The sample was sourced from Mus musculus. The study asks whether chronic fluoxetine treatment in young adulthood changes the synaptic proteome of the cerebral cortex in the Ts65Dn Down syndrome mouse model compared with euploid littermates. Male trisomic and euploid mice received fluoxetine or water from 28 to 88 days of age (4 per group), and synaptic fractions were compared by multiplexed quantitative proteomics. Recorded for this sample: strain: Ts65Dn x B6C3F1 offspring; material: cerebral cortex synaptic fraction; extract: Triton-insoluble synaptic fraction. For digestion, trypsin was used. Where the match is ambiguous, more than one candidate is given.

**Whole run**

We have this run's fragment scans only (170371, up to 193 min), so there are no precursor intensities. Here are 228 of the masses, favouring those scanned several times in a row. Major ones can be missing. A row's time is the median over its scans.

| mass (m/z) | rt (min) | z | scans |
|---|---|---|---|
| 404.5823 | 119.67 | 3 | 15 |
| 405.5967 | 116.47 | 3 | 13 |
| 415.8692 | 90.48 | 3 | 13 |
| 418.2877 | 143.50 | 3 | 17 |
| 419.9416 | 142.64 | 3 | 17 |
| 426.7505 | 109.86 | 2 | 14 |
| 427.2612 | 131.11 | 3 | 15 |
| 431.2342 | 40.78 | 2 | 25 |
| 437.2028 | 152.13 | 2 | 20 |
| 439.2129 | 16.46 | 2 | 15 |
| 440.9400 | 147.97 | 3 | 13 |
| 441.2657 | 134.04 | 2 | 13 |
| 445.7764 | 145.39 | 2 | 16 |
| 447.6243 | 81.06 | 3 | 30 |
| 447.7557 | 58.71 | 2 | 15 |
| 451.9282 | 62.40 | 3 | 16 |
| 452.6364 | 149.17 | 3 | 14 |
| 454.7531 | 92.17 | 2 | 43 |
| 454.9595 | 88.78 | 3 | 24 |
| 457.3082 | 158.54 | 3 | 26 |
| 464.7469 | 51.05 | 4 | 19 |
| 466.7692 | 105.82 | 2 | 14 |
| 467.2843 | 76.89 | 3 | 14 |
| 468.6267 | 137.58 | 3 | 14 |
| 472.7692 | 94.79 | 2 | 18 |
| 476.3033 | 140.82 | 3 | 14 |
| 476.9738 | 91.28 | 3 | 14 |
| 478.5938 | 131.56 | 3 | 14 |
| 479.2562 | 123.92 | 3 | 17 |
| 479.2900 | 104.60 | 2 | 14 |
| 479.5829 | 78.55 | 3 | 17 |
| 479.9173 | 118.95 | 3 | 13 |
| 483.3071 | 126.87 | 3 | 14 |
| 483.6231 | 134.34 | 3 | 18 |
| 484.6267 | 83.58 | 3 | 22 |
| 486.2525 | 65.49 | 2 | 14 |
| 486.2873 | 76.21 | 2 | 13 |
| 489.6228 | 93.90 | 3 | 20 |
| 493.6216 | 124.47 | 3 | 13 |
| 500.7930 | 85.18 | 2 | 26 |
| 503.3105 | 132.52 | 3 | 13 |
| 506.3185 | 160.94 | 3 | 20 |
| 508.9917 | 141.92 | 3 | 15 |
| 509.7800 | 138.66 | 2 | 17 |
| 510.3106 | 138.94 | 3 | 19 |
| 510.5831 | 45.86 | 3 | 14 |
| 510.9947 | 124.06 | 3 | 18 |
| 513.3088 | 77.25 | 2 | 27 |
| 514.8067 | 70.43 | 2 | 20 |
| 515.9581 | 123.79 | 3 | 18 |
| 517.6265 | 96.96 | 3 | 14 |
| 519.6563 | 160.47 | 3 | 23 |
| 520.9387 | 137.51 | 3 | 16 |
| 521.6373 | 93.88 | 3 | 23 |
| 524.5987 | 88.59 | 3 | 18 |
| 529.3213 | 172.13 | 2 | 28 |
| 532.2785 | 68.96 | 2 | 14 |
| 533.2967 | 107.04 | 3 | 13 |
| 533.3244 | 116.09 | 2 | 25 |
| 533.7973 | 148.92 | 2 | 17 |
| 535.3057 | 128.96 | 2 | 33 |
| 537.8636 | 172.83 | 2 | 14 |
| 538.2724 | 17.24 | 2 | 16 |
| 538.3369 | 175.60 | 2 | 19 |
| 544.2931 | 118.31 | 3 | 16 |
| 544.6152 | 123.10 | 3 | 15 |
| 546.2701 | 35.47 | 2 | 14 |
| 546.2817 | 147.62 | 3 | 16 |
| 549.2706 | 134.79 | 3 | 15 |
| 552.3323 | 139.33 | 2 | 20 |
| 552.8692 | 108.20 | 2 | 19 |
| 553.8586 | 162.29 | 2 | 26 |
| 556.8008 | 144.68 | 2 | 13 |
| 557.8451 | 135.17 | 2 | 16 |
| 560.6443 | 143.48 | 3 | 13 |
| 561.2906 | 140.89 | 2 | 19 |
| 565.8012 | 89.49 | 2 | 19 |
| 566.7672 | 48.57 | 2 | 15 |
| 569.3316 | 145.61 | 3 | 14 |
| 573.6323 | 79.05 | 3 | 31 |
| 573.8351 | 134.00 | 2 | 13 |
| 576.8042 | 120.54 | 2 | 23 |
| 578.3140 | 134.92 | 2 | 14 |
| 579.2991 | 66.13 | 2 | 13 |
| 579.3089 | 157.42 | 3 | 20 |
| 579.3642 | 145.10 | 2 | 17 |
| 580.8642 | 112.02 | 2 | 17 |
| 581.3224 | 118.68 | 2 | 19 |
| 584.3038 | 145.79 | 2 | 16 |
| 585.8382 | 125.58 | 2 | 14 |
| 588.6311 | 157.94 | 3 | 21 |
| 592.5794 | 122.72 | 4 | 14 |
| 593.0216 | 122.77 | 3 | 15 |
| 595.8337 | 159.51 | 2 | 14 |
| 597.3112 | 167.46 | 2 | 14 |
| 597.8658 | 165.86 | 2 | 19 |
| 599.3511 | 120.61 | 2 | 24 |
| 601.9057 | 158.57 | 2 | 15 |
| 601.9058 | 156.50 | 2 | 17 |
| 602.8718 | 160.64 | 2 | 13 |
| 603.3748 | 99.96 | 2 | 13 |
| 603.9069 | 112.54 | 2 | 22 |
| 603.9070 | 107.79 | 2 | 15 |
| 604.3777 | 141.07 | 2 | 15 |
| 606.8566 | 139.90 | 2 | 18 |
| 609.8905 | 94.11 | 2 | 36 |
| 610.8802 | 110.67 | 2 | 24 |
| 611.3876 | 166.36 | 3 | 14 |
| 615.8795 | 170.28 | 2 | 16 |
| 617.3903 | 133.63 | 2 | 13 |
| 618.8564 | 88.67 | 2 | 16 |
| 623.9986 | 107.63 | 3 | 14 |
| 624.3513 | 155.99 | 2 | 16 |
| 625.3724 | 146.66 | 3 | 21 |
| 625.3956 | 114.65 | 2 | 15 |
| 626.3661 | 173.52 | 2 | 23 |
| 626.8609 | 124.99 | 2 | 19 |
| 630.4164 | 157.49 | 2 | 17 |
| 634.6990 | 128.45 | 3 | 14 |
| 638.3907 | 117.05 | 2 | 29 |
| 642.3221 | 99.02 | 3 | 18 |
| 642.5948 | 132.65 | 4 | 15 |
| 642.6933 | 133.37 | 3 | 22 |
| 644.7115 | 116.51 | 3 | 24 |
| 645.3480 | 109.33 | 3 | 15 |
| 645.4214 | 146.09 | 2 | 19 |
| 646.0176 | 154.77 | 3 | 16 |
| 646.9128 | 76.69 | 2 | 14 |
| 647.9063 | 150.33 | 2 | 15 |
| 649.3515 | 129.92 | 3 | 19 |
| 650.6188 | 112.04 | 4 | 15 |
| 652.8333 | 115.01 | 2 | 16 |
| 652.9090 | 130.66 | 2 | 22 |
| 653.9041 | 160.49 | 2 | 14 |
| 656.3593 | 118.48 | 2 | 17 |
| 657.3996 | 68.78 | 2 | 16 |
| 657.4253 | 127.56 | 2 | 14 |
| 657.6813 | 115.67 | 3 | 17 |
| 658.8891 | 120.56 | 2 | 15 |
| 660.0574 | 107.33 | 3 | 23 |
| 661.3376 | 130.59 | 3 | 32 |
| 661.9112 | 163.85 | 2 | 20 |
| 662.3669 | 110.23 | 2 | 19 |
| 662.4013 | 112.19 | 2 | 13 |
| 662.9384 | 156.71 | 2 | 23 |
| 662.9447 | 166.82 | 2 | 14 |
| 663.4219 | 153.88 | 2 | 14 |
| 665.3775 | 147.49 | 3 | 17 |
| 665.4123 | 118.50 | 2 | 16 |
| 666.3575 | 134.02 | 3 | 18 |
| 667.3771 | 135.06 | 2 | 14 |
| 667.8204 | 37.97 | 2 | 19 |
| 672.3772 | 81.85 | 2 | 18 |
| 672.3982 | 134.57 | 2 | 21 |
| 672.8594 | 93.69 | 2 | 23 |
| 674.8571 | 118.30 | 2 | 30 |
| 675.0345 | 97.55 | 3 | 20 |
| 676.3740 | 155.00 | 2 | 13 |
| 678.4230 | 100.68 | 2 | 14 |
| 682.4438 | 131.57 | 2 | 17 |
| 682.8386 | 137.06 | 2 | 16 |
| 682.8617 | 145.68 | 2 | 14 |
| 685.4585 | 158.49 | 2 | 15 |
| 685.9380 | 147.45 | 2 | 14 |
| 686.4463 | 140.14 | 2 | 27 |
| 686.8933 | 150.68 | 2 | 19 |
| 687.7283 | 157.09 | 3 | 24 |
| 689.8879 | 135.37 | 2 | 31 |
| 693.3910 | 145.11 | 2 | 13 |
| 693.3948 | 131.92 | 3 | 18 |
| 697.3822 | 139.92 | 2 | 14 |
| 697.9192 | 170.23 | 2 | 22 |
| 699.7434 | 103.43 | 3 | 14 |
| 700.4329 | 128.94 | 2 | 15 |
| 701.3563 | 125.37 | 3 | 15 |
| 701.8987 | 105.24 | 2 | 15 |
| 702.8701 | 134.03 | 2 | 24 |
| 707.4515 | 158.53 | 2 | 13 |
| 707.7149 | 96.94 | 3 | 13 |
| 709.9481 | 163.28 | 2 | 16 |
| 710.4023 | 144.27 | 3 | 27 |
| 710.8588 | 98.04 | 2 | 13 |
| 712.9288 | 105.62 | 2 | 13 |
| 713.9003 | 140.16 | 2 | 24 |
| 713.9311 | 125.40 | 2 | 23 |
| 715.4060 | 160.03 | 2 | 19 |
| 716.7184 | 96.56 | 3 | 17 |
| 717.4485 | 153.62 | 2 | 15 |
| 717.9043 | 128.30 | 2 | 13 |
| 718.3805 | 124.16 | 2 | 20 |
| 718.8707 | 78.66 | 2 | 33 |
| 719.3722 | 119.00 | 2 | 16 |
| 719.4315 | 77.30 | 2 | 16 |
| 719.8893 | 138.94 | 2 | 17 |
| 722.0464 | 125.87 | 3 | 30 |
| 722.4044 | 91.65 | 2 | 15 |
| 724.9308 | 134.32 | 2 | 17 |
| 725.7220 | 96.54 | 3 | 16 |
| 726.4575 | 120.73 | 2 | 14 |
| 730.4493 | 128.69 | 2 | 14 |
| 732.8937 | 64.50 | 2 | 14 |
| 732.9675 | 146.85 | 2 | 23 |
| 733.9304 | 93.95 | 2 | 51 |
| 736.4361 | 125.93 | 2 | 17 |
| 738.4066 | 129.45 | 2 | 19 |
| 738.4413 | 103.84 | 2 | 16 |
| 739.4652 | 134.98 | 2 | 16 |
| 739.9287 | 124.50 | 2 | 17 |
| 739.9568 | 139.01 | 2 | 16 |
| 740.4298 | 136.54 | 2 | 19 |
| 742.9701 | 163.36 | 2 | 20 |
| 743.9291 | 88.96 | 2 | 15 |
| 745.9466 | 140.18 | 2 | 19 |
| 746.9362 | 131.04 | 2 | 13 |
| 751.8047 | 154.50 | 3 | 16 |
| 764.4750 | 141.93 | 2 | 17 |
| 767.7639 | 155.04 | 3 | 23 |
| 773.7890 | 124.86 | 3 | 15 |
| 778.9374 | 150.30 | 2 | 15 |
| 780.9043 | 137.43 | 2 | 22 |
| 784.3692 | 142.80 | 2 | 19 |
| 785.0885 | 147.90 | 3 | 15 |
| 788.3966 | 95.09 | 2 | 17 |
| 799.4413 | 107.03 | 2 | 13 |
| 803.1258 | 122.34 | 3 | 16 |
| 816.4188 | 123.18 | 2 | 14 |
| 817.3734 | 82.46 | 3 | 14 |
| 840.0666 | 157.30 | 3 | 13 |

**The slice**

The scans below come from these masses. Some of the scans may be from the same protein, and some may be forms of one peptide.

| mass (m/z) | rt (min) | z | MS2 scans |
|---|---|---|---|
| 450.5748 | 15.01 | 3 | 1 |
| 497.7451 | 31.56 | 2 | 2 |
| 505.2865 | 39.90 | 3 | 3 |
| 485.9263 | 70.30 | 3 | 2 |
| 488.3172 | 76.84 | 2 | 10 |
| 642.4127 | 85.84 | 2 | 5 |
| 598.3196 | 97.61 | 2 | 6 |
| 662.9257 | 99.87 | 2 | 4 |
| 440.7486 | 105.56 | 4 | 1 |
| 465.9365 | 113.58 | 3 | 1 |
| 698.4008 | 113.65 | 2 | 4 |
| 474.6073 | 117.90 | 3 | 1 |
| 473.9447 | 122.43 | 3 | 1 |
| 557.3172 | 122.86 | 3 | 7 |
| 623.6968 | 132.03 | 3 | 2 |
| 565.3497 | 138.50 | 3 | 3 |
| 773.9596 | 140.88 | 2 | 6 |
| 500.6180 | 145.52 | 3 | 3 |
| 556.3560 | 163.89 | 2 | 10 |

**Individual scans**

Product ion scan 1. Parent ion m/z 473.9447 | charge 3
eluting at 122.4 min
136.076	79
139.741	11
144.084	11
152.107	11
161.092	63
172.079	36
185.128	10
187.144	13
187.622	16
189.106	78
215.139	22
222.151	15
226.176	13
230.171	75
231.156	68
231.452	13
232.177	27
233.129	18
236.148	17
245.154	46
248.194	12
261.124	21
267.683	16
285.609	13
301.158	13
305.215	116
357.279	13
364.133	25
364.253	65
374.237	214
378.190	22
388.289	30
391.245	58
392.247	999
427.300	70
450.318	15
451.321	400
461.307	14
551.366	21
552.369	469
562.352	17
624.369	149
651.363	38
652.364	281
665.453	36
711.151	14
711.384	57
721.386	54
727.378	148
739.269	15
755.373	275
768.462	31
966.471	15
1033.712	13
Candidates, best first:
1) (+304.21)-SPYCITK(+304.21): 98%
Protein: D-beta-hydroxybutyrate dehydrogenase, mitochondrial (Bdh1, Q80XN0)
Identified fragments:
136.076	79 Y immonium
139.741	11 ?
144.084	11 ?
152.107	11 ?
161.092	63 ?
172.079	36 ?
185.128	10 ?
187.144	13 internal IT-CO
187.622	16 ?
189.106	78 ?
215.139	22 internal IT
222.151	15 ?
226.176	13 ?
230.171	75 ?
231.156	68 ?
231.452	13 ?
232.177	27 ?
233.129	18 internal PY-CO
236.148	17 ?
245.154	46 ?
248.194	12 ?
261.124	21 internal PY
267.683	16 y2-H2O++
285.609	13 ?
301.158	13 ?
305.215	116 whole tag
357.279	13 ?
364.133	25 internal PYC
364.253	65 a1
374.237	214 ?
378.190	22 ?
388.289	30 ?
391.245	58 ?
392.247	999 b1
427.300	70 ?
450.318	15 ?
451.321	400 y1
461.307	14 a2
551.366	21 ?
552.369	469 y2
562.352	17 ?
624.369	149 a3
651.363	38 ?
652.364	281 b3
665.453	36 y3
711.151	14 ?
711.384	57 ?
721.386	54 ?
727.378	148 a4
739.269	15 ?
755.373	275 b4
768.462	31 y4
966.471	15 ?
1033.712	13 ?

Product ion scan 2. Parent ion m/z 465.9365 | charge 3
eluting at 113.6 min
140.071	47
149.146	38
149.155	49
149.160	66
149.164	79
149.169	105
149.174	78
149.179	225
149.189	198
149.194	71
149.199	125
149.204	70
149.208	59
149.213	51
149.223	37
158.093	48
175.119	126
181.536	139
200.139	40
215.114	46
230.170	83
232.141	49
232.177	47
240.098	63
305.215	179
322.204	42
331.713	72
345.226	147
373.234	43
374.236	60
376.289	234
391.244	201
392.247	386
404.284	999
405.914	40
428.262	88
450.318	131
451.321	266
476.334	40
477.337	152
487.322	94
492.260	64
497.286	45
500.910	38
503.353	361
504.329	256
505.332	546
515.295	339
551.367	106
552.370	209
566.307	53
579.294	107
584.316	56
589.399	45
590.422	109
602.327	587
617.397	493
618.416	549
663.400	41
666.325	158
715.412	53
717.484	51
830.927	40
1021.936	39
Candidates, best first:
1) (+304.21)-VVNISSM(+15.99)LGR: 99%
Protein: D-beta-hydroxybutyrate dehydrogenase, mitochondrial (Bdh1, Q80XN0)
Identified fragments:
140.071	47 ?
149.146	38 ?
149.155	49 ?
149.160	66 ?
149.164	79 ?
149.169	105 ?
149.174	78 ?
149.179	225 ?
149.189	198 ?
149.194	71 ?
149.199	125 ?
149.204	70 ?
149.208	59 ?
149.213	51 ?
149.223	37 ?
158.093	48 y1-NH3
175.119	126 y1
181.536	139 ?
200.139	40 ?
215.114	46 y2-NH3
230.170	83 ?
232.141	49 y2
232.177	47 ?
240.098	63 ?
305.215	179 whole tag
322.204	42 ?
331.713	72 ?
345.226	147 y3
373.234	43 ?
374.236	60 ?
376.289	234 a1
391.244	201 ?
392.247	386 ?
404.284	999 b1
405.914	40 ?
428.262	88 y4-CH4SO
450.318	131 ?
451.321	266 ?
476.334	40 ?
477.337	152 ?
487.322	94 ?
492.260	64 y4
497.286	45 ?
500.910	38 ?
503.353	361 b2
504.329	256 ?
505.332	546 ?
515.295	339 y5-CH4SO
551.367	106 ?
552.370	209 ?
566.307	53 ?
579.294	107 y5
584.316	56 ?
589.399	45 a3
590.422	109 ?
602.327	587 y6-CH4SO
617.397	493 b3
618.416	549 ?
663.400	41 ?
666.325	158 y6
715.412	53 y7-CH4SO
717.484	51 ?
830.927	40 ?
1021.936	39 ?

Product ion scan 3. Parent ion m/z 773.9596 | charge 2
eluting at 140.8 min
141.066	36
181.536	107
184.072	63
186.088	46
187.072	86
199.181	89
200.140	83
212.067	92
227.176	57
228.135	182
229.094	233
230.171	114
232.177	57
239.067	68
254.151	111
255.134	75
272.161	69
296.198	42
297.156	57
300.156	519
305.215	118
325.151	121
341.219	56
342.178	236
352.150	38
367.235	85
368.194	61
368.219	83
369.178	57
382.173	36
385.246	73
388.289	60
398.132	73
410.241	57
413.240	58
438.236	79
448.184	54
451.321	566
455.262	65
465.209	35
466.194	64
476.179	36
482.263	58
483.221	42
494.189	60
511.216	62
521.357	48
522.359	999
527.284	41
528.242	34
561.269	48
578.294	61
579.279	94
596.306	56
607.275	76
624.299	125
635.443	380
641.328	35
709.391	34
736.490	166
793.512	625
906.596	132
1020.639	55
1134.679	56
Candidates, best first:
1) ADLINNLGTIAK(+304.21): 99%
Protein: Heat shock protein HSP 90-beta (Hsp90ab1, P11499) (or a close relative)
Identified fragments:
141.066	36 ?
181.536	107 ?
184.072	63 ?
186.088	46 ?
187.072	86 b2
199.181	89 internal LI-CO
200.140	83 internal IN-CO
212.067	92 ?
227.176	57 internal LI
228.135	182 internal IN
229.094	233 internal NN
230.171	114 ?
232.177	57 ?
239.067	68 ?
254.151	111 ?
255.134	75 ?
272.161	69 a3
296.198	42 ?
297.156	57 ?
300.156	519 b3
305.215	118 whole tag
325.151	121 ?
341.219	56 internal LIN
342.178	236 internal INN
352.150	38 ?
367.235	85 ?
368.194	61 ?
368.219	83 ?
369.178	57 ?
382.173	36 ?
385.246	73 a4
388.289	60 ?
398.132	73 ?
410.241	57 ?
413.240	58 b4
438.236	79 ?
448.184	54 ?
451.321	566 y1
455.262	65 internal LINN
465.209	35 ?
466.194	64 ?
476.179	36 ?
482.263	58 ?
483.221	42 ?
494.189	60 ?
511.216	62 ?
521.357	48 ?
522.359	999 y2
527.284	41 b5
528.242	34 ?
561.269	48 ?
578.294	61 ?
579.279	94 ?
596.306	56 ?
607.275	76 ?
624.299	125 b6-NH3
635.443	380 y3
641.328	35 b6
709.391	34 ?
736.490	166 y4
793.512	625 y5
906.596	132 y6
1020.639	55 y7
1134.679	56 y8

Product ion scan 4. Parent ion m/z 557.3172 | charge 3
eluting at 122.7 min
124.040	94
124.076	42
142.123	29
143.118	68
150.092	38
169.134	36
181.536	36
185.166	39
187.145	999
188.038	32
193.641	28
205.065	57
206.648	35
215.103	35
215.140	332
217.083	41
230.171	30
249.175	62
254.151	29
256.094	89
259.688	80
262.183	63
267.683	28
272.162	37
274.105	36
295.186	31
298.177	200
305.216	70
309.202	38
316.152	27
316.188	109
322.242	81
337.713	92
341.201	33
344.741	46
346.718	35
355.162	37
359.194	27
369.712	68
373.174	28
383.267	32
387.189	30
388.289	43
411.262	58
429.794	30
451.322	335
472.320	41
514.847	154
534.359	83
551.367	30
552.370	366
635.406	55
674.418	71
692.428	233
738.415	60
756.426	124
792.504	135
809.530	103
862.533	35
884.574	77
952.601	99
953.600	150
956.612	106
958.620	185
Candidates, best first:
1) TLTIVDTGIGM(+15.99)TK(+304.21): 35%
2) TLTLVDTGIGM(+15.99)TK(+304.21): 35%
Mass alone cannot separate the I and L versions.
Protein: Heat shock protein HSP 90-beta (Hsp90ab1, P11499) (or a close relative), if the peptide is right
Identified fragments (best match):
124.040	94 ?
124.076	42 ?
142.123	29 ?
143.118	68 ?
150.092	38 ?
169.134	36 ?
181.536	36 ?
185.166	39 ?
187.145	999 a2
188.038	32 ?
193.641	28 ?
205.065	57 internal GM(+15.99)
206.648	35 ?
215.103	35 internal VD
215.140	332 b2
217.083	41 internal DT
230.171	30 ?
249.175	62 ?
254.151	29 internal TGI-H2O
256.094	89 internal DTG-H2O
259.688	80 ?
262.183	63 ?
267.683	28 y2-H2O++
272.162	37 internal TGI
274.105	36 internal DTG
295.186	31 ?
298.177	200 b3-H2O
305.216	70 whole tag
309.202	38 ?
316.152	27 internal VDT
316.188	109 b3
322.242	81 ?
337.713	92 ?
341.201	33 y3-H2O++
344.741	46 ?
346.718	35 ?
355.162	37 ?
359.194	27 ?
369.712	68 y4-H2O++
373.174	28 internal VDTG
383.267	32 ?
387.189	30 internal DTGI
388.289	43 ?
411.262	58 b4-H2O
429.794	30 ?
451.322	335 y1
472.320	41 ?
514.847	154 ?
534.359	83 y2-H2O
551.367	30 ?
552.370	366 y2
635.406	55 y3-CH4SO
674.418	71 ?
692.428	233 y4-CH4SO
738.415	60 y4-H2O
756.426	124 y4
792.504	135 ?
809.530	103 ?
862.533	35 y6-CH4SO
884.574	77 ?
952.601	99 ?
953.600	150 ?
956.612	106 ?
958.620	185 ?

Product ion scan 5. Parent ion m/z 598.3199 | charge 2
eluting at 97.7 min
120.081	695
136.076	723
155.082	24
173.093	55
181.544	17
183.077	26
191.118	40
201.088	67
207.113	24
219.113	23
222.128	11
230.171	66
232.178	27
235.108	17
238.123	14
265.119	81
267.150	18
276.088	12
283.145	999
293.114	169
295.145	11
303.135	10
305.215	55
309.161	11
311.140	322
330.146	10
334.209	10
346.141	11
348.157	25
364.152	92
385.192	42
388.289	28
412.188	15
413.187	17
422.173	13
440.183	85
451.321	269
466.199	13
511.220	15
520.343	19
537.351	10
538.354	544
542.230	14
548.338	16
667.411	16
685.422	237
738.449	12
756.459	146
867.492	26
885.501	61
Candidates, best first:
1) FYEAFSK(+304.21): 98%
Protein: Heat shock protein HSP 90-beta (Hsp90ab1, P11499)
Identified fragments:
120.081	695 F immonium
136.076	723 Y immonium
155.082	24 ?
173.093	55 internal EA-CO
181.544	17 ?
183.077	26 internal EA-H2O
191.118	40 internal AF-CO
201.088	67 internal EA
207.113	24 internal FS-CO
219.113	23 internal AF
222.128	11 ?
230.171	66 ?
232.178	27 ?
235.108	17 internal FS
238.123	14 ?
265.119	81 internal YE-CO
267.150	18 ?
276.088	12 ?
283.145	999 a2
293.114	169 internal YE
295.145	11 ?
303.135	10 ?
305.215	55 whole tag
309.161	11 ?
311.140	322 b2
330.146	10 internal EAF-H2O
334.209	10 ?
346.141	11 internal YEA-H2O
348.157	25 internal EAF
364.152	92 internal YEA
385.192	42 ?
388.289	28 ?
412.188	15 a3
413.187	17 ?
422.173	13 b3-H2O
440.183	85 b3
451.321	269 y1
466.199	13 ?
511.220	15 b4
520.343	19 y2-H2O
537.351	10 ?
538.354	544 y2
542.230	14 ?
548.338	16 ?
667.411	16 y3-H2O
685.422	237 y3
738.449	12 y4-H2O
756.459	146 y4
867.492	26 y5-H2O
885.501	61 y5

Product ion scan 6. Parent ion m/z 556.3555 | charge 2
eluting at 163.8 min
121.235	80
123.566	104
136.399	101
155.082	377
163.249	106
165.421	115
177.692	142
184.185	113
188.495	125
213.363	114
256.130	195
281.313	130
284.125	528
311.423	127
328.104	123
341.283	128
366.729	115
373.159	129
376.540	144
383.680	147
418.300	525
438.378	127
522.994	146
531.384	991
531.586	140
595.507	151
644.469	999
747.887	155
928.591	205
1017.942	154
Candidates, best first: no reliable match

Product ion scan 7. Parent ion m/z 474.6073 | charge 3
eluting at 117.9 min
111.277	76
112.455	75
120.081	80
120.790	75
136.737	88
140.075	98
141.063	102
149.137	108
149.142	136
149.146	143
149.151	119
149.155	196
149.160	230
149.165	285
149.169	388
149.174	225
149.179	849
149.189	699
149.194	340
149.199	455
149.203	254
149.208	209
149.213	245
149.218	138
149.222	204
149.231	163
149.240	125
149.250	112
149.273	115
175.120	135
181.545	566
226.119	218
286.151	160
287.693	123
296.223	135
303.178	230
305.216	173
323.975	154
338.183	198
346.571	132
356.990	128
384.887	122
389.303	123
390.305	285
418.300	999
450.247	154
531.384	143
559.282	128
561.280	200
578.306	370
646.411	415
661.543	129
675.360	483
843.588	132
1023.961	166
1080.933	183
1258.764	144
Candidates, best first:
1) (+304.21)-IIDTPQFQR: 99%
Protein: Deoxynucleoside triphosphate triphosphohydrolase SAMHD1 (Samhd1, Q60710)
Identified fragments:
111.277	76 ?
112.455	75 ?
120.081	80 F immonium
120.790	75 ?
136.737	88 ?
140.075	98 ?
141.063	102 ?
149.137	108 ?
149.142	136 ?
149.146	143 ?
149.151	119 ?
149.155	196 ?
149.160	230 ?
149.165	285 ?
149.169	388 ?
149.174	225 ?
149.179	849 ?
149.189	699 ?
149.194	340 ?
149.199	455 ?
149.203	254 ?
149.208	209 ?
149.213	245 ?
149.218	138 ?
149.222	204 ?
149.231	163 ?
149.240	125 ?
149.250	112 ?
149.273	115 ?
175.120	135 y1
181.545	566 ?
226.119	218 ?
286.151	160 y2-NH3
287.693	123 ?
296.223	135 ?
303.178	230 y2
305.216	173 whole tag
323.975	154 ?
338.183	198 y5++
346.571	132 ?
356.990	128 ?
384.887	122 ?
389.303	123 ?
390.305	285 a1
418.300	999 b1
450.247	154 y3
531.384	143 b2
559.282	128 ?
561.280	200 y4-NH3
578.306	370 y4
646.411	415 b3
661.543	129 ?
675.360	483 y5
843.588	132 ?
1023.961	166 ?
1080.933	183 ?
1258.764	144 ?

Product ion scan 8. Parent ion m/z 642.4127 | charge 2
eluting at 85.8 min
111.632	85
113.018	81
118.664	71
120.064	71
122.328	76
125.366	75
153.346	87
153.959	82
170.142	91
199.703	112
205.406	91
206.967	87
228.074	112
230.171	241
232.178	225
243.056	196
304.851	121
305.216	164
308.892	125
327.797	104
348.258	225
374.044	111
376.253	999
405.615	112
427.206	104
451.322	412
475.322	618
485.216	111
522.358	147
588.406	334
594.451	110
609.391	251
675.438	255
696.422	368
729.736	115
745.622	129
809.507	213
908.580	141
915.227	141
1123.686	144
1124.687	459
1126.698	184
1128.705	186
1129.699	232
Candidates, best first:
1) (+304.21)-AVLSSAK(+304.21): 99%
Protein: Translation factor Guf1, mitochondrial (Guf1, Q8C3X4)
Identified fragments:
111.632	85 ?
113.018	81 ?
118.664	71 ?
120.064	71 ?
122.328	76 ?
125.366	75 ?
153.346	87 ?
153.959	82 ?
170.142	91 ?
199.703	112 ?
205.406	91 ?
206.967	87 ?
228.074	112 ?
230.171	241 ?
232.178	225 ?
243.056	196 ?
304.851	121 ?
305.216	164 whole tag
308.892	125 ?
327.797	104 ?
348.258	225 a1
374.044	111 ?
376.253	999 b1
405.615	112 ?
427.206	104 ?
451.322	412 y1
475.322	618 b2
485.216	111 ?
522.358	147 y2
588.406	334 b3
594.451	110 ?
609.391	251 y3
675.438	255 b4
696.422	368 y4
729.736	115 ?
745.622	129 ?
809.507	213 y5
908.580	141 y6
915.227	141 ?
1123.686	144 ?
1124.687	459 ?
1126.698	184 ?
1128.705	186 ?
1129.699	232 ?

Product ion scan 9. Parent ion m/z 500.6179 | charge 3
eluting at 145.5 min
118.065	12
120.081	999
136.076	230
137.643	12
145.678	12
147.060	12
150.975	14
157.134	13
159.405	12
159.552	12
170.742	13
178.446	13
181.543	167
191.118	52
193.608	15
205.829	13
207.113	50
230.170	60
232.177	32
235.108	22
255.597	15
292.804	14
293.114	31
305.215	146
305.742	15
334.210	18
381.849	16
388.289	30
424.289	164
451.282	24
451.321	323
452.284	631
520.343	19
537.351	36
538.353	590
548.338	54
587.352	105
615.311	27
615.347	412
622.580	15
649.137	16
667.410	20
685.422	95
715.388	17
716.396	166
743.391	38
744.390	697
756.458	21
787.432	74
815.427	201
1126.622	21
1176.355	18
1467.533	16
Compared with scan 5, this peptide measures about 304.21 Da heavier. The peaks in common include that scan's y1, y2, y3 and y4. Moved by the same mass: that scan's b2 to 615.347, b3 to 744.390, b4 to 815.427.
Candidates, best first:
1) (+304.21)-FYEAFSK(+304.21): 99%
Protein: Heat shock protein HSP 90-beta (Hsp90ab1, P11499)
Identified fragments:
118.065	12 ?
120.081	999 F immonium
136.076	230 Y immonium
137.643	12 ?
145.678	12 ?
147.060	12 ?
150.975	14 ?
157.134	13 ?
159.405	12 ?
159.552	12 ?
170.742	13 ?
178.446	13 ?
181.543	167 ?
191.118	52 ?
193.608	15 ?
205.829	13 ?
207.113	50 internal FS-CO
230.170	60 ?
232.177	32 ?
235.108	22 internal FS
255.597	15 ?
292.804	14 ?
293.114	31 internal YE
305.215	146 whole tag
305.742	15 ?
334.210	18 y3-H2O++
381.849	16 ?
388.289	30 ?
424.289	164 a1
451.282	24 ?
451.321	323 y1
452.284	631 b1
520.343	19 y2-H2O
537.351	36 ?
538.353	590 y2
548.338	54 ?
587.352	105 a2
615.311	27 ?
615.347	412 b2
622.580	15 ?
649.137	16 ?
667.410	20 y3-H2O
685.422	95 y3
715.388	17 ?
716.396	166 a3
743.391	38 ?
744.390	697 b3
756.458	21 y4
787.432	74 a4
815.427	201 b4
1126.622	21 ?
1176.355	18 ?
1467.533	16 ?

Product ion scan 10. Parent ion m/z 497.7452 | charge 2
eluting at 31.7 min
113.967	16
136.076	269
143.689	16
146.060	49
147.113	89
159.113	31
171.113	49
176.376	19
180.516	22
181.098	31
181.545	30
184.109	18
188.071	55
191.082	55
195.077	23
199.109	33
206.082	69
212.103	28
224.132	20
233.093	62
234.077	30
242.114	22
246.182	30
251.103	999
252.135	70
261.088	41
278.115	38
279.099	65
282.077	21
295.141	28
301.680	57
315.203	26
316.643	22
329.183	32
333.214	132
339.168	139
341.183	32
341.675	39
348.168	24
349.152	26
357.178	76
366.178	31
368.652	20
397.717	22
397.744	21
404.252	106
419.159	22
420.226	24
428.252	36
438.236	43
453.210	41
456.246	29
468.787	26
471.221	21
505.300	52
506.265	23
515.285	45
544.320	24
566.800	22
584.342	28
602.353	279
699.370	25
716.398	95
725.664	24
Candidates, best first: not identified

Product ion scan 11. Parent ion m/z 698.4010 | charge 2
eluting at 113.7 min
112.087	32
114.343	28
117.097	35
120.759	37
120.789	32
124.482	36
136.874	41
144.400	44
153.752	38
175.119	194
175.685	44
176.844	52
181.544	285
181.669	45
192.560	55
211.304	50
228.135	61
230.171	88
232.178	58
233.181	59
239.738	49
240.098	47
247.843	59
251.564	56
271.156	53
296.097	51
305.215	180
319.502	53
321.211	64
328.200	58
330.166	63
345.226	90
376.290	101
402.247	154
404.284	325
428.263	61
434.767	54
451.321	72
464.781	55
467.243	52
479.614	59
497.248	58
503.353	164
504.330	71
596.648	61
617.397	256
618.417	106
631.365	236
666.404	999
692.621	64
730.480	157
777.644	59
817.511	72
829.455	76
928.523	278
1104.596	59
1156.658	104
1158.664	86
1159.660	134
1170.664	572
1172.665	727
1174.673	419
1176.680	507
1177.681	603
The same neutral mass as scan 2, at another charge and at about the same time. Recurring here: scan 2's b1, b2, b3, y1 and y3.
Candidates, best first:
1) (+304.21)-VVNISSM(+15.99)LGR: 99%
Protein: D-beta-hydroxybutyrate dehydrogenase, mitochondrial (Bdh1, Q80XN0)
Identified fragments:
112.087	32 R-NH3 immonium
114.343	28 ?
117.097	35 ?
120.759	37 ?
120.789	32 ?
124.482	36 ?
136.874	41 ?
144.400	44 ?
153.752	38 ?
175.119	194 y1
175.685	44 ?
176.844	52 ?
181.544	285 ?
181.669	45 ?
192.560	55 ?
211.304	50 ?
228.135	61 ?
230.171	88 ?
232.178	58 ?
233.181	59 ?
239.738	49 ?
240.098	47 ?
247.843	59 ?
251.564	56 ?
271.156	53 ?
296.097	51 ?
305.215	180 whole tag
319.502	53 ?
321.211	64 ?
328.200	58 y3-NH3
330.166	63 ?
345.226	90 y3
376.290	101 a1
402.247	154 ?
404.284	325 b1
428.263	61 y4-CH4SO
434.767	54 ?
451.321	72 ?
464.781	55 ?
467.243	52 ?
479.614	59 ?
497.248	58 ?
503.353	164 b2
504.330	71 ?
596.648	61 ?
617.397	256 b3
618.417	106 ?
631.365	236 ?
666.404	999 parent-CH4SO++
692.621	64 ?
730.480	157 b4
777.644	59 ?
817.511	72 b5
829.455	76 y8-CH4SO
928.523	278 y9-CH4SO
1104.596	59 ?
1156.658	104 ?
1158.664	86 ?
1159.660	134 ?
1170.664	572 ?
1172.665	727 ?
1174.673	419 ?
1176.680	507 ?
1177.681	603 ?

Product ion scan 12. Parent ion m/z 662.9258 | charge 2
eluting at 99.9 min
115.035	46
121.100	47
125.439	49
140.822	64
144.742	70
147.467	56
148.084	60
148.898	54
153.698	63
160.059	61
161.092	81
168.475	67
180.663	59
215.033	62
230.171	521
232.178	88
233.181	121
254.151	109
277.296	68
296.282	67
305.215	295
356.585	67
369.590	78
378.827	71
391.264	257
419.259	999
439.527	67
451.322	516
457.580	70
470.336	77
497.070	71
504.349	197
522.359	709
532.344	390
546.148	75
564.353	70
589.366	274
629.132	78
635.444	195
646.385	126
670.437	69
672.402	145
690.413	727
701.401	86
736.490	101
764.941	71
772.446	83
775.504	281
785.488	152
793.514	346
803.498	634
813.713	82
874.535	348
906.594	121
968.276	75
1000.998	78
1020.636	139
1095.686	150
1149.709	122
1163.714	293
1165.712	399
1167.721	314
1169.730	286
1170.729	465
Compared with scan 3, this peptide measures about 222.07 Da lighter. Recurring here: that scan's y1, y2, y3, y4, y5 and y6. Moved by the same mass: that scan's b6 to 419.259 (b1 here).
Candidates, best first:
1) (+304.21)-NLGTIAK(+304.21): 99%
Protein: Heat shock protein HSP 90-beta (Hsp90ab1, P11499) (or a close relative)
Identified fragments:
115.035	46 ?
121.100	47 ?
125.439	49 ?
140.822	64 ?
144.742	70 ?
147.467	56 ?
148.084	60 ?
148.898	54 ?
153.698	63 ?
160.059	61 ?
161.092	81 ?
168.475	67 ?
180.663	59 ?
215.033	62 ?
230.171	521 ?
232.178	88 ?
233.181	121 ?
254.151	109 ?
277.296	68 ?
296.282	67 ?
305.215	295 whole tag
356.585	67 ?
369.590	78 ?
378.827	71 ?
391.264	257 a1
419.259	999 b1
439.527	67 ?
451.322	516 y1
457.580	70 ?
470.336	77 ?
497.070	71 ?
504.349	197 a2
522.359	709 y2
532.344	390 b2
546.148	75 ?
564.353	70 ?
589.366	274 b3
629.132	78 ?
635.444	195 y3
646.385	126 ?
670.437	69 ?
672.402	145 b4-H2O
690.413	727 b4
701.401	86 ?
736.490	101 y4
764.941	71 ?
772.446	83 ?
775.504	281 y5-H2O
785.488	152 b5-H2O
793.514	346 y5
803.498	634 b5
813.713	82 ?
874.535	348 b6
906.594	121 y6
968.276	75 ?
1000.998	78 ?
1020.636	139 ?
1095.686	150 ?
1149.709	122 ?
1163.714	293 ?
1165.712	399 ?
1167.721	314 ?
1169.730	286 ?
1170.729	465 ?

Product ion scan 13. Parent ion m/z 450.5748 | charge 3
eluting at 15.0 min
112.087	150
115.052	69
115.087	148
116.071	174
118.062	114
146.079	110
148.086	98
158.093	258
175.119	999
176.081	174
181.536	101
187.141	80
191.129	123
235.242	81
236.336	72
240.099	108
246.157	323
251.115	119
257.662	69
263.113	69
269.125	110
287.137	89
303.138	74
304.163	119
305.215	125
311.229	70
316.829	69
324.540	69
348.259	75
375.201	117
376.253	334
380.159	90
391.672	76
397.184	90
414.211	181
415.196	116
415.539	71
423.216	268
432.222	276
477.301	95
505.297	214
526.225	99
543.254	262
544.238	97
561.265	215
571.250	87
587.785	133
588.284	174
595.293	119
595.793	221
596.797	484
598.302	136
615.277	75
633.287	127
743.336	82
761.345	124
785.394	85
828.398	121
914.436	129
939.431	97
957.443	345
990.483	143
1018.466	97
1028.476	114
Candidates, best first:
1) (+304.21)-AEQREQER: 95%
Protein: Apoptotic chromatin condensation inducer in the nucleus (Acin1, Q9JIX8) (or a close relative)
Identified fragments:
112.087	150 R-NH3 immonium
115.052	69 ?
115.087	148 ?
116.071	174 ?
118.062	114 ?
146.079	110 ?
148.086	98 ?
158.093	258 y1-NH3
175.119	999 y1
176.081	174 ?
181.536	101 ?
187.141	80 ?
191.129	123 ?
235.242	81 ?
236.336	72 ?
240.099	108 ?
246.157	323 ?
251.115	119 ?
257.662	69 ?
263.113	69 ?
269.125	110 ?
287.137	89 y2-NH3
303.138	74 ?
304.163	119 y2
305.215	125 whole tag
311.229	70 ?
316.829	69 ?
324.540	69 ?
348.259	75 a1
375.201	117 ?
376.253	334 b1
380.159	90 ?
391.672	76 ?
397.184	90 ?
414.211	181 y3-H2O
415.196	116 y3-NH3
415.539	71 ?
423.216	268 y6++
432.222	276 y3
477.301	95 a2
505.297	214 b2
526.225	99 ?
543.254	262 y4-H2O
544.238	97 y4-NH3
561.265	215 y4
571.250	87 ?
587.785	133 ?
588.284	174 ?
595.293	119 ?
595.793	221 ?
596.797	484 ?
598.302	136 ?
615.277	75 ?
633.287	127 ?
743.336	82 ?
761.345	124 ?
785.394	85 ?
828.398	121 y6-NH3
914.436	129 ?
939.431	97 ?
957.443	345 y7-NH3
990.483	143 ?
1018.466	97 ?
1028.476	114 ?

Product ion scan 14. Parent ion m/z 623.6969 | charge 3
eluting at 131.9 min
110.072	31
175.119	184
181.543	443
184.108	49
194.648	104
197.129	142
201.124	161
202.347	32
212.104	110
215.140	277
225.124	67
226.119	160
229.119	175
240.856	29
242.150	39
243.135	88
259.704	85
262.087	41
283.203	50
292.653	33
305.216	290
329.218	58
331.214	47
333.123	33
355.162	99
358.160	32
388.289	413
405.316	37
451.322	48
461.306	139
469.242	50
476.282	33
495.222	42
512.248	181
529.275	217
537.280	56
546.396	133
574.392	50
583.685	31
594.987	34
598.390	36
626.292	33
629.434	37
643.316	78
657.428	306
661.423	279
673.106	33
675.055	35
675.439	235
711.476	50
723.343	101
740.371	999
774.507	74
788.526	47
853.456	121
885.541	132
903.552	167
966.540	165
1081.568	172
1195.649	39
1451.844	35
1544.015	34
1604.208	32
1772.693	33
Candidates, best first:
1) ELK(+304.21)IDIIPNPQER: 99%
Protein: Heat shock protein HSP 90-beta (Hsp90ab1, P11499)
Identified fragments:
110.072	31 ?
175.119	184 y1
181.543	443 ?
184.108	49 internal PN-CO
194.648	104 ?
197.129	142 ?
201.124	161 internal ID-CO
202.347	32 ?
212.104	110 internal PN
215.140	277 a2
225.124	67 b2-H2O
226.119	160 internal PQ
229.119	175 internal ID
240.856	29 ?
242.150	39 ?
243.135	88 b2
259.704	85 ?
262.087	41 ?
283.203	50 ?
292.653	33 ?
305.216	290 whole tag
329.218	58 b3-H2O++
331.214	47 ?
333.123	33 ?
355.162	99 internal PQE
358.160	32 ?
388.289	413 ?
405.316	37 ?
451.322	48 ?
461.306	139 ?
469.242	50 ?
476.282	33 ?
495.222	42 ?
512.248	181 y4-NH3
529.275	217 y4
537.280	56 ?
546.396	133 internal LK(+304.21)
574.392	50 ?
583.685	31 ?
594.987	34 ?
598.390	36 ?
626.292	33 y5-NH3
629.434	37 ?
643.316	78 y5
657.428	306 b3-H2O
661.423	279 internal K(+304.21)ID
673.106	33 ?
675.055	35 ?
675.439	235 b3
711.476	50 ?
723.343	101 y6-NH3
740.371	999 y6
774.507	74 internal LK(+304.21)ID
788.526	47 b4
853.456	121 y7
885.541	132 b5-H2O
903.552	167 b5
966.540	165 y8
1081.568	172 y9
1195.649	39 ?
1451.844	35 ?
1544.015	34 ?
1604.208	32 ?
1772.693	33 ?

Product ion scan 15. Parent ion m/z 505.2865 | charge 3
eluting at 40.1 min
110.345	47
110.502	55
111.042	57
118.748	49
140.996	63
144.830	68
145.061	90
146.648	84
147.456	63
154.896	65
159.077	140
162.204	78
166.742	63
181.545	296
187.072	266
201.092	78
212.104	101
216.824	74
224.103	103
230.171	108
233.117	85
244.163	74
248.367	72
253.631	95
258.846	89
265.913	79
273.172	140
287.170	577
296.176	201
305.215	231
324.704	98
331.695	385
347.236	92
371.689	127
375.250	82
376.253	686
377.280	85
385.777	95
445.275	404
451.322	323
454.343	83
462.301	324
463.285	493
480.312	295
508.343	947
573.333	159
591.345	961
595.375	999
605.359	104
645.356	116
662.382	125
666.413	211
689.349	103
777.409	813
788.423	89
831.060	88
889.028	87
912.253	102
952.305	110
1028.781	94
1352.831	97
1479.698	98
Candidates, best first:
1) (+304.21)-ASQADAASGK(+304.21): 99%
Protein: D-beta-hydroxybutyrate dehydrogenase, mitochondrial (Bdh1, Q80XN0)
Identified fragments:
110.345	47 ?
110.502	55 ?
111.042	57 ?
118.748	49 ?
140.996	63 ?
144.830	68 ?
145.061	90 internal SG
146.648	84 ?
147.456	63 ?
154.896	65 ?
159.077	140 internal AS
162.204	78 ?
166.742	63 ?
181.545	296 ?
187.072	266 internal AD
201.092	78 ?
212.104	101 ?
216.824	74 ?
224.103	103 ?
230.171	108 ?
233.117	85 ?
244.163	74 ?
248.367	72 ?
253.631	95 ?
258.846	89 ?
265.913	79 ?
273.172	140 ?
287.170	577 ?
296.176	201 ?
305.215	231 whole tag
324.704	98 y4-H2O++
331.695	385 ?
347.236	92 ?
371.689	127 ?
375.250	82 ?
376.253	686 b1
377.280	85 ?
385.777	95 ?
445.275	404 b2-H2O
451.322	323 y1
454.343	83 ?
462.301	324 ?
463.285	493 b2
480.312	295 ?
508.343	947 y2
573.333	159 b3-H2O
591.345	961 b3
595.375	999 y3
605.359	104 ?
645.356	116 b4-NH3
662.382	125 b4
666.413	211 y4
689.349	103 ?
777.409	813 b5
788.423	89 ?
831.060	88 ?
889.028	87 ?
912.253	102 ?
952.305	110 ?
1028.781	94 ?
1352.831	97 ?
1479.698	98 ?

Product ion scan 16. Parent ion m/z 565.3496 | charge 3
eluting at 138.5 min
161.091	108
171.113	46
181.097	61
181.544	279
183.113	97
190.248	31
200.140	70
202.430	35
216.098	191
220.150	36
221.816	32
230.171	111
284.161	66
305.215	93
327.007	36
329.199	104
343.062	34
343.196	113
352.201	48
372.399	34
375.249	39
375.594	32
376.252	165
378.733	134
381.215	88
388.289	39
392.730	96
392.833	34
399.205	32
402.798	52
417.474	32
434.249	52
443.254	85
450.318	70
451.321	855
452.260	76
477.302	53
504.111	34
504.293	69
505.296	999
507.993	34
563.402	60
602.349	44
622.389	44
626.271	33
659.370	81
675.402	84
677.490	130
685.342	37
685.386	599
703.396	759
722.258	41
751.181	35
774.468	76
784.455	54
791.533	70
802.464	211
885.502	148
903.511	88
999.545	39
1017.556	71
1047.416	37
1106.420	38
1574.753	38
Candidates, best first:
1) (+304.21)-AEPTVTNILK(+304.21): 99%
Protein: Mediator of RNA polymerase II transcription subunit 24 (Med24, Q99K74)
Identified fragments:
161.091	108 ?
171.113	46 ?
181.097	61 ?
181.544	279 ?
183.113	97 ?
190.248	31 ?
200.140	70 ?
202.430	35 ?
216.098	191 internal TN
220.150	36 ?
221.816	32 ?
230.171	111 ?
284.161	66 ?
305.215	93 whole tag
327.007	36 ?
329.199	104 ?
343.062	34 ?
343.196	113 ?
352.201	48 ?
372.399	34 ?
375.249	39 ?
375.594	32 ?
376.252	165 b1
378.733	134 ?
381.215	88 ?
388.289	39 ?
392.730	96 ?
392.833	34 ?
399.205	32 ?
402.798	52 ?
417.474	32 ?
434.249	52 ?
443.254	85 ?
450.318	70 ?
451.321	855 y1
452.260	76 ?
477.302	53 a2
504.111	34 ?
504.293	69 ?
505.296	999 b2
507.993	34 ?
563.402	60 ?
602.349	44 b3
622.389	44 ?
626.271	33 ?
659.370	81 ?
675.402	84 a4
677.490	130 y3
685.342	37 ?
685.386	599 b4-H2O
703.396	759 b4
722.258	41 ?
751.181	35 ?
774.468	76 a5
784.455	54 b5-H2O
791.533	70 y4
802.464	211 b5
885.502	148 b6-H2O
903.511	88 b6
999.545	39 b7-H2O
1017.556	71 b7
1047.416	37 ?
1106.420	38 ?
1574.753	38 ?

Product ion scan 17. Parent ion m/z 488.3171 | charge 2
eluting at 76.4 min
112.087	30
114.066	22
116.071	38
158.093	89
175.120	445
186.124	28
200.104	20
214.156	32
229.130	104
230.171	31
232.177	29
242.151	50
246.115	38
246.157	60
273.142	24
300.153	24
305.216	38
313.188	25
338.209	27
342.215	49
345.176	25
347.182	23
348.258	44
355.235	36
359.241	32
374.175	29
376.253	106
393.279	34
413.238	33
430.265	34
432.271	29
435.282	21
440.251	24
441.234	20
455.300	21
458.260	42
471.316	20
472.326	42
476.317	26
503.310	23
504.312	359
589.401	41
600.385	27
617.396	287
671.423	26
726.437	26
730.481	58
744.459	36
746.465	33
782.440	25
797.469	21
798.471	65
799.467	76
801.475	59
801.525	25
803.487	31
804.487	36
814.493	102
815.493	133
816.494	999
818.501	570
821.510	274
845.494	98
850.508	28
Candidates, best first:
1) (+304.21)-AAGLLAR: 55%
Protein: tRNA wybutosine-synthesizing protein 4 (Lcmt2, Q8BYR1), if the peptide is right
Identified fragments:
112.087	30 R-NH3 immonium
114.066	22 ?
116.071	38 ?
158.093	89 y1-NH3
175.120	445 y1
186.124	28 ?
200.104	20 ?
214.156	32 ?
229.130	104 y2-NH3
230.171	31 ?
232.177	29 ?
242.151	50 internal AGL
246.115	38 ?
246.157	60 y2
273.142	24 ?
300.153	24 ?
305.216	38 whole tag
313.188	25 ?
338.209	27 ?
342.215	49 y3-NH3
345.176	25 ?
347.182	23 ?
348.258	44 a1
355.235	36 internal AGLL
359.241	32 y3
374.175	29 ?
376.253	106 b1
393.279	34 ?
413.238	33 ?
430.265	34 ?
432.271	29 ?
435.282	21 ?
440.251	24 ?
441.234	20 ?
455.300	21 y4-NH3
458.260	42 ?
471.316	20 ?
472.326	42 y4
476.317	26 a3
503.310	23 ?
504.312	359 b3
589.401	41 a4
600.385	27 y6
617.396	287 b4
671.423	26 ?
726.437	26 ?
730.481	58 b5
744.459	36 ?
746.465	33 ?
782.440	25 ?
797.469	21 ?
798.471	65 ?
799.467	76 ?
801.475	59 ?
801.525	25 b6
803.487	31 ?
804.487	36 ?
814.493	102 ?
815.493	133 ?
816.494	999 ?
818.501	570 ?
821.510	274 ?
845.494	98 ?
850.508	28 ?

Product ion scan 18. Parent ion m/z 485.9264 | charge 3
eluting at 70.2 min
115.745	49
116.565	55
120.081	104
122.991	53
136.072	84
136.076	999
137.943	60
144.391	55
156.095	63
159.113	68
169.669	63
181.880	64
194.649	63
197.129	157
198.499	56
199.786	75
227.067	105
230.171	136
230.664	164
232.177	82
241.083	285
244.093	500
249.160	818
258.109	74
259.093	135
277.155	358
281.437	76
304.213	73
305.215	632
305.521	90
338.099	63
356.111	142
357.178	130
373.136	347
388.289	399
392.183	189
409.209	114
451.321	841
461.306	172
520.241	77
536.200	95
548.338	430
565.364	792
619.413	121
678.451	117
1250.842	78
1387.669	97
Candidates, best first:
1) YIDQEELNK(+304.21): 99%
Protein: Heat shock protein HSP 90-beta (Hsp90ab1, P11499) (or a close relative)
Identified fragments:
115.745	49 ?
116.565	55 ?
120.081	104 ?
122.991	53 ?
136.072	84 ?
136.076	999 Y immonium
137.943	60 ?
144.391	55 ?
156.095	63 ?
159.113	68 ?
169.669	63 ?
181.880	64 ?
194.649	63 ?
197.129	157 ?
198.499	56 ?
199.786	75 ?
227.067	105 ?
230.171	136 ?
230.664	164 ?
232.177	82 ?
241.083	285 internal EE-H2O
244.093	500 internal DQ
249.160	818 a2
258.109	74 internal QE
259.093	135 internal EE
277.155	358 b2
281.437	76 ?
304.213	73 ?
305.215	632 whole tag
305.521	90 ?
338.099	63 ?
356.111	142 ?
357.178	130 internal IDQ
373.136	347 internal DQE
388.289	399 ?
392.183	189 b3
409.209	114 ?
451.321	841 y1
461.306	172 ?
520.241	77 b4
536.200	95 ?
548.338	430 y2-NH3
565.364	792 y2
619.413	121 ?
678.451	117 y3
1250.842	78 ?
1387.669	97 ?

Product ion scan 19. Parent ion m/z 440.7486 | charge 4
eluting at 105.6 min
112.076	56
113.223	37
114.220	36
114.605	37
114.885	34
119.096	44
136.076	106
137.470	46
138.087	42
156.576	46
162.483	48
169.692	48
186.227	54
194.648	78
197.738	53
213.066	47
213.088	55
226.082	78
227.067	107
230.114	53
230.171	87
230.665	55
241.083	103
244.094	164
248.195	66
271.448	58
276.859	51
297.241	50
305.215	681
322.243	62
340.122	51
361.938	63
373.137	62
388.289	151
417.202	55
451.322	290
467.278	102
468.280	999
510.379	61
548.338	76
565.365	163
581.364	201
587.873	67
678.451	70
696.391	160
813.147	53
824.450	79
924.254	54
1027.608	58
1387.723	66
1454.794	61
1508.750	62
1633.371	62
Relative to scan 18, the neutral mass is about 304.21 Da heavier. Recurring here: scan 18's y1, y2 and y3. Moved by the same mass: that scan's b2 to 581.364, b3 to 696.391, b4 to 824.450.
Candidates, best first:
1) (+304.21)-YIDQEELNK(+304.21): 99%
Protein: Heat shock protein HSP 90-beta (Hsp90ab1, P11499) (or a close relative)
Identified fragments:
112.076	56 ?
113.223	37 ?
114.220	36 ?
114.605	37 ?
114.885	34 ?
119.096	44 ?
136.076	106 Y immonium
137.470	46 ?
138.087	42 ?
156.576	46 ?
162.483	48 ?
169.692	48 ?
186.227	54 ?
194.648	78 ?
197.738	53 ?
213.066	47 ?
213.088	55 ?
226.082	78 ?
227.067	107 ?
230.114	53 ?
230.171	87 ?
230.665	55 ?
241.083	103 ?
244.094	164 ?
248.195	66 ?
271.448	58 ?
276.859	51 ?
297.241	50 ?
305.215	681 whole tag
322.243	62 ?
340.122	51 ?
361.938	63 ?
373.137	62 internal DQE
388.289	151 ?
417.202	55 ?
451.322	290 y1
467.278	102 ?
468.280	999 b1
510.379	61 ?
548.338	76 y2-NH3
565.365	163 y2
581.364	201 b2
587.873	67 ?
678.451	70 y3
696.391	160 b3
813.147	53 ?
824.450	79 b4
924.254	54 ?
1027.608	58 ?
1387.723	66 ?
1454.794	61 ?
1508.750	62 ?
1633.371	62 ?

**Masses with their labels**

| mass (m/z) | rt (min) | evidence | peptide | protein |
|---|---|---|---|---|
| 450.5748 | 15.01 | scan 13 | (+304.21)-AEQREQER | Acin1 (or a close relative) |
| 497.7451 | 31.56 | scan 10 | unassigned | - |
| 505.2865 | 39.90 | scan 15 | (+304.21)-ASQADAASGK(+304.21) | Bdh1 |
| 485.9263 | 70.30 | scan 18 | YIDQEELNK(+304.21) | Hsp90ab1 (or a close relative) |
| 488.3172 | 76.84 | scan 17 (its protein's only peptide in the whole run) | (+304.21)-AAGLLAR (uncertain) | Lcmt2, if the peptide is right (rests on one peptide) |
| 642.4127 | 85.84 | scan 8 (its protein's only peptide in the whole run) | (+304.21)-AVLSSAK(+304.21) | Guf1 (rests on one peptide) |
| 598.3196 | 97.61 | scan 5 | FYEAFSK(+304.21) | Hsp90ab1 |
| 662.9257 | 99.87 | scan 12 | (+304.21)-NLGTIAK(+304.21) | Hsp90ab1 (or a close relative) |
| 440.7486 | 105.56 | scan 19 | (+304.21)-YIDQEELNK(+304.21) | Hsp90ab1 (or a close relative) |
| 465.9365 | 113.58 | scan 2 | (+304.21)-VVNISSM(+15.99)LGR | Bdh1 |
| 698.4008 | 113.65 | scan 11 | (+304.21)-VVNISSM(+15.99)LGR | Bdh1 |
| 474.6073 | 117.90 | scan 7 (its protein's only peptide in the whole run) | (+304.21)-IIDTPQFQR | Samhd1 (rests on one peptide) |
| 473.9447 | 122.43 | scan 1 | (+304.21)-SPYCITK(+304.21) | Bdh1 |
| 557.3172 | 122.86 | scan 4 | TLTIVDTGIGM(+15.99)TK(+304.21) (only a guess) | Hsp90ab1 (or a close relative), if the peptide is right |
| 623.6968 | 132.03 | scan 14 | ELK(+304.21)IDIIPNPQER | Hsp90ab1 |
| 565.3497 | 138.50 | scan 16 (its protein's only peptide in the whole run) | (+304.21)-AEPTVTNILK(+304.21) | Med24 (rests on one peptide) |
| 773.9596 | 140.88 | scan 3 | ADLINNLGTIAK(+304.21) | Hsp90ab1 (or a close relative) |
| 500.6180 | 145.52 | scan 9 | (+304.21)-FYEAFSK(+304.21) | Hsp90ab1 |
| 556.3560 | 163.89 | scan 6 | unassigned | - |

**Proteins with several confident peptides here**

- Scans 1, 2, 11 and 15: 3 peptides of D-beta-hydroxybutyrate dehydrogenase, mitochondrial (Bdh1, Q80XN0). These scans cover residues 47-56, 190-199 and 206-212 of its 343 residues.
- Scans 3, 5, 9, 12, 14, 18 and 19: 5 peptides of Heat shock protein HSP 90-beta (Hsp90ab1, P11499). These scans cover residues 70-82, 96-107, 276-284 and 429-435 of its 724 residues. 3 of the peptides could also come from a close relative. Scan 4 may belong here too.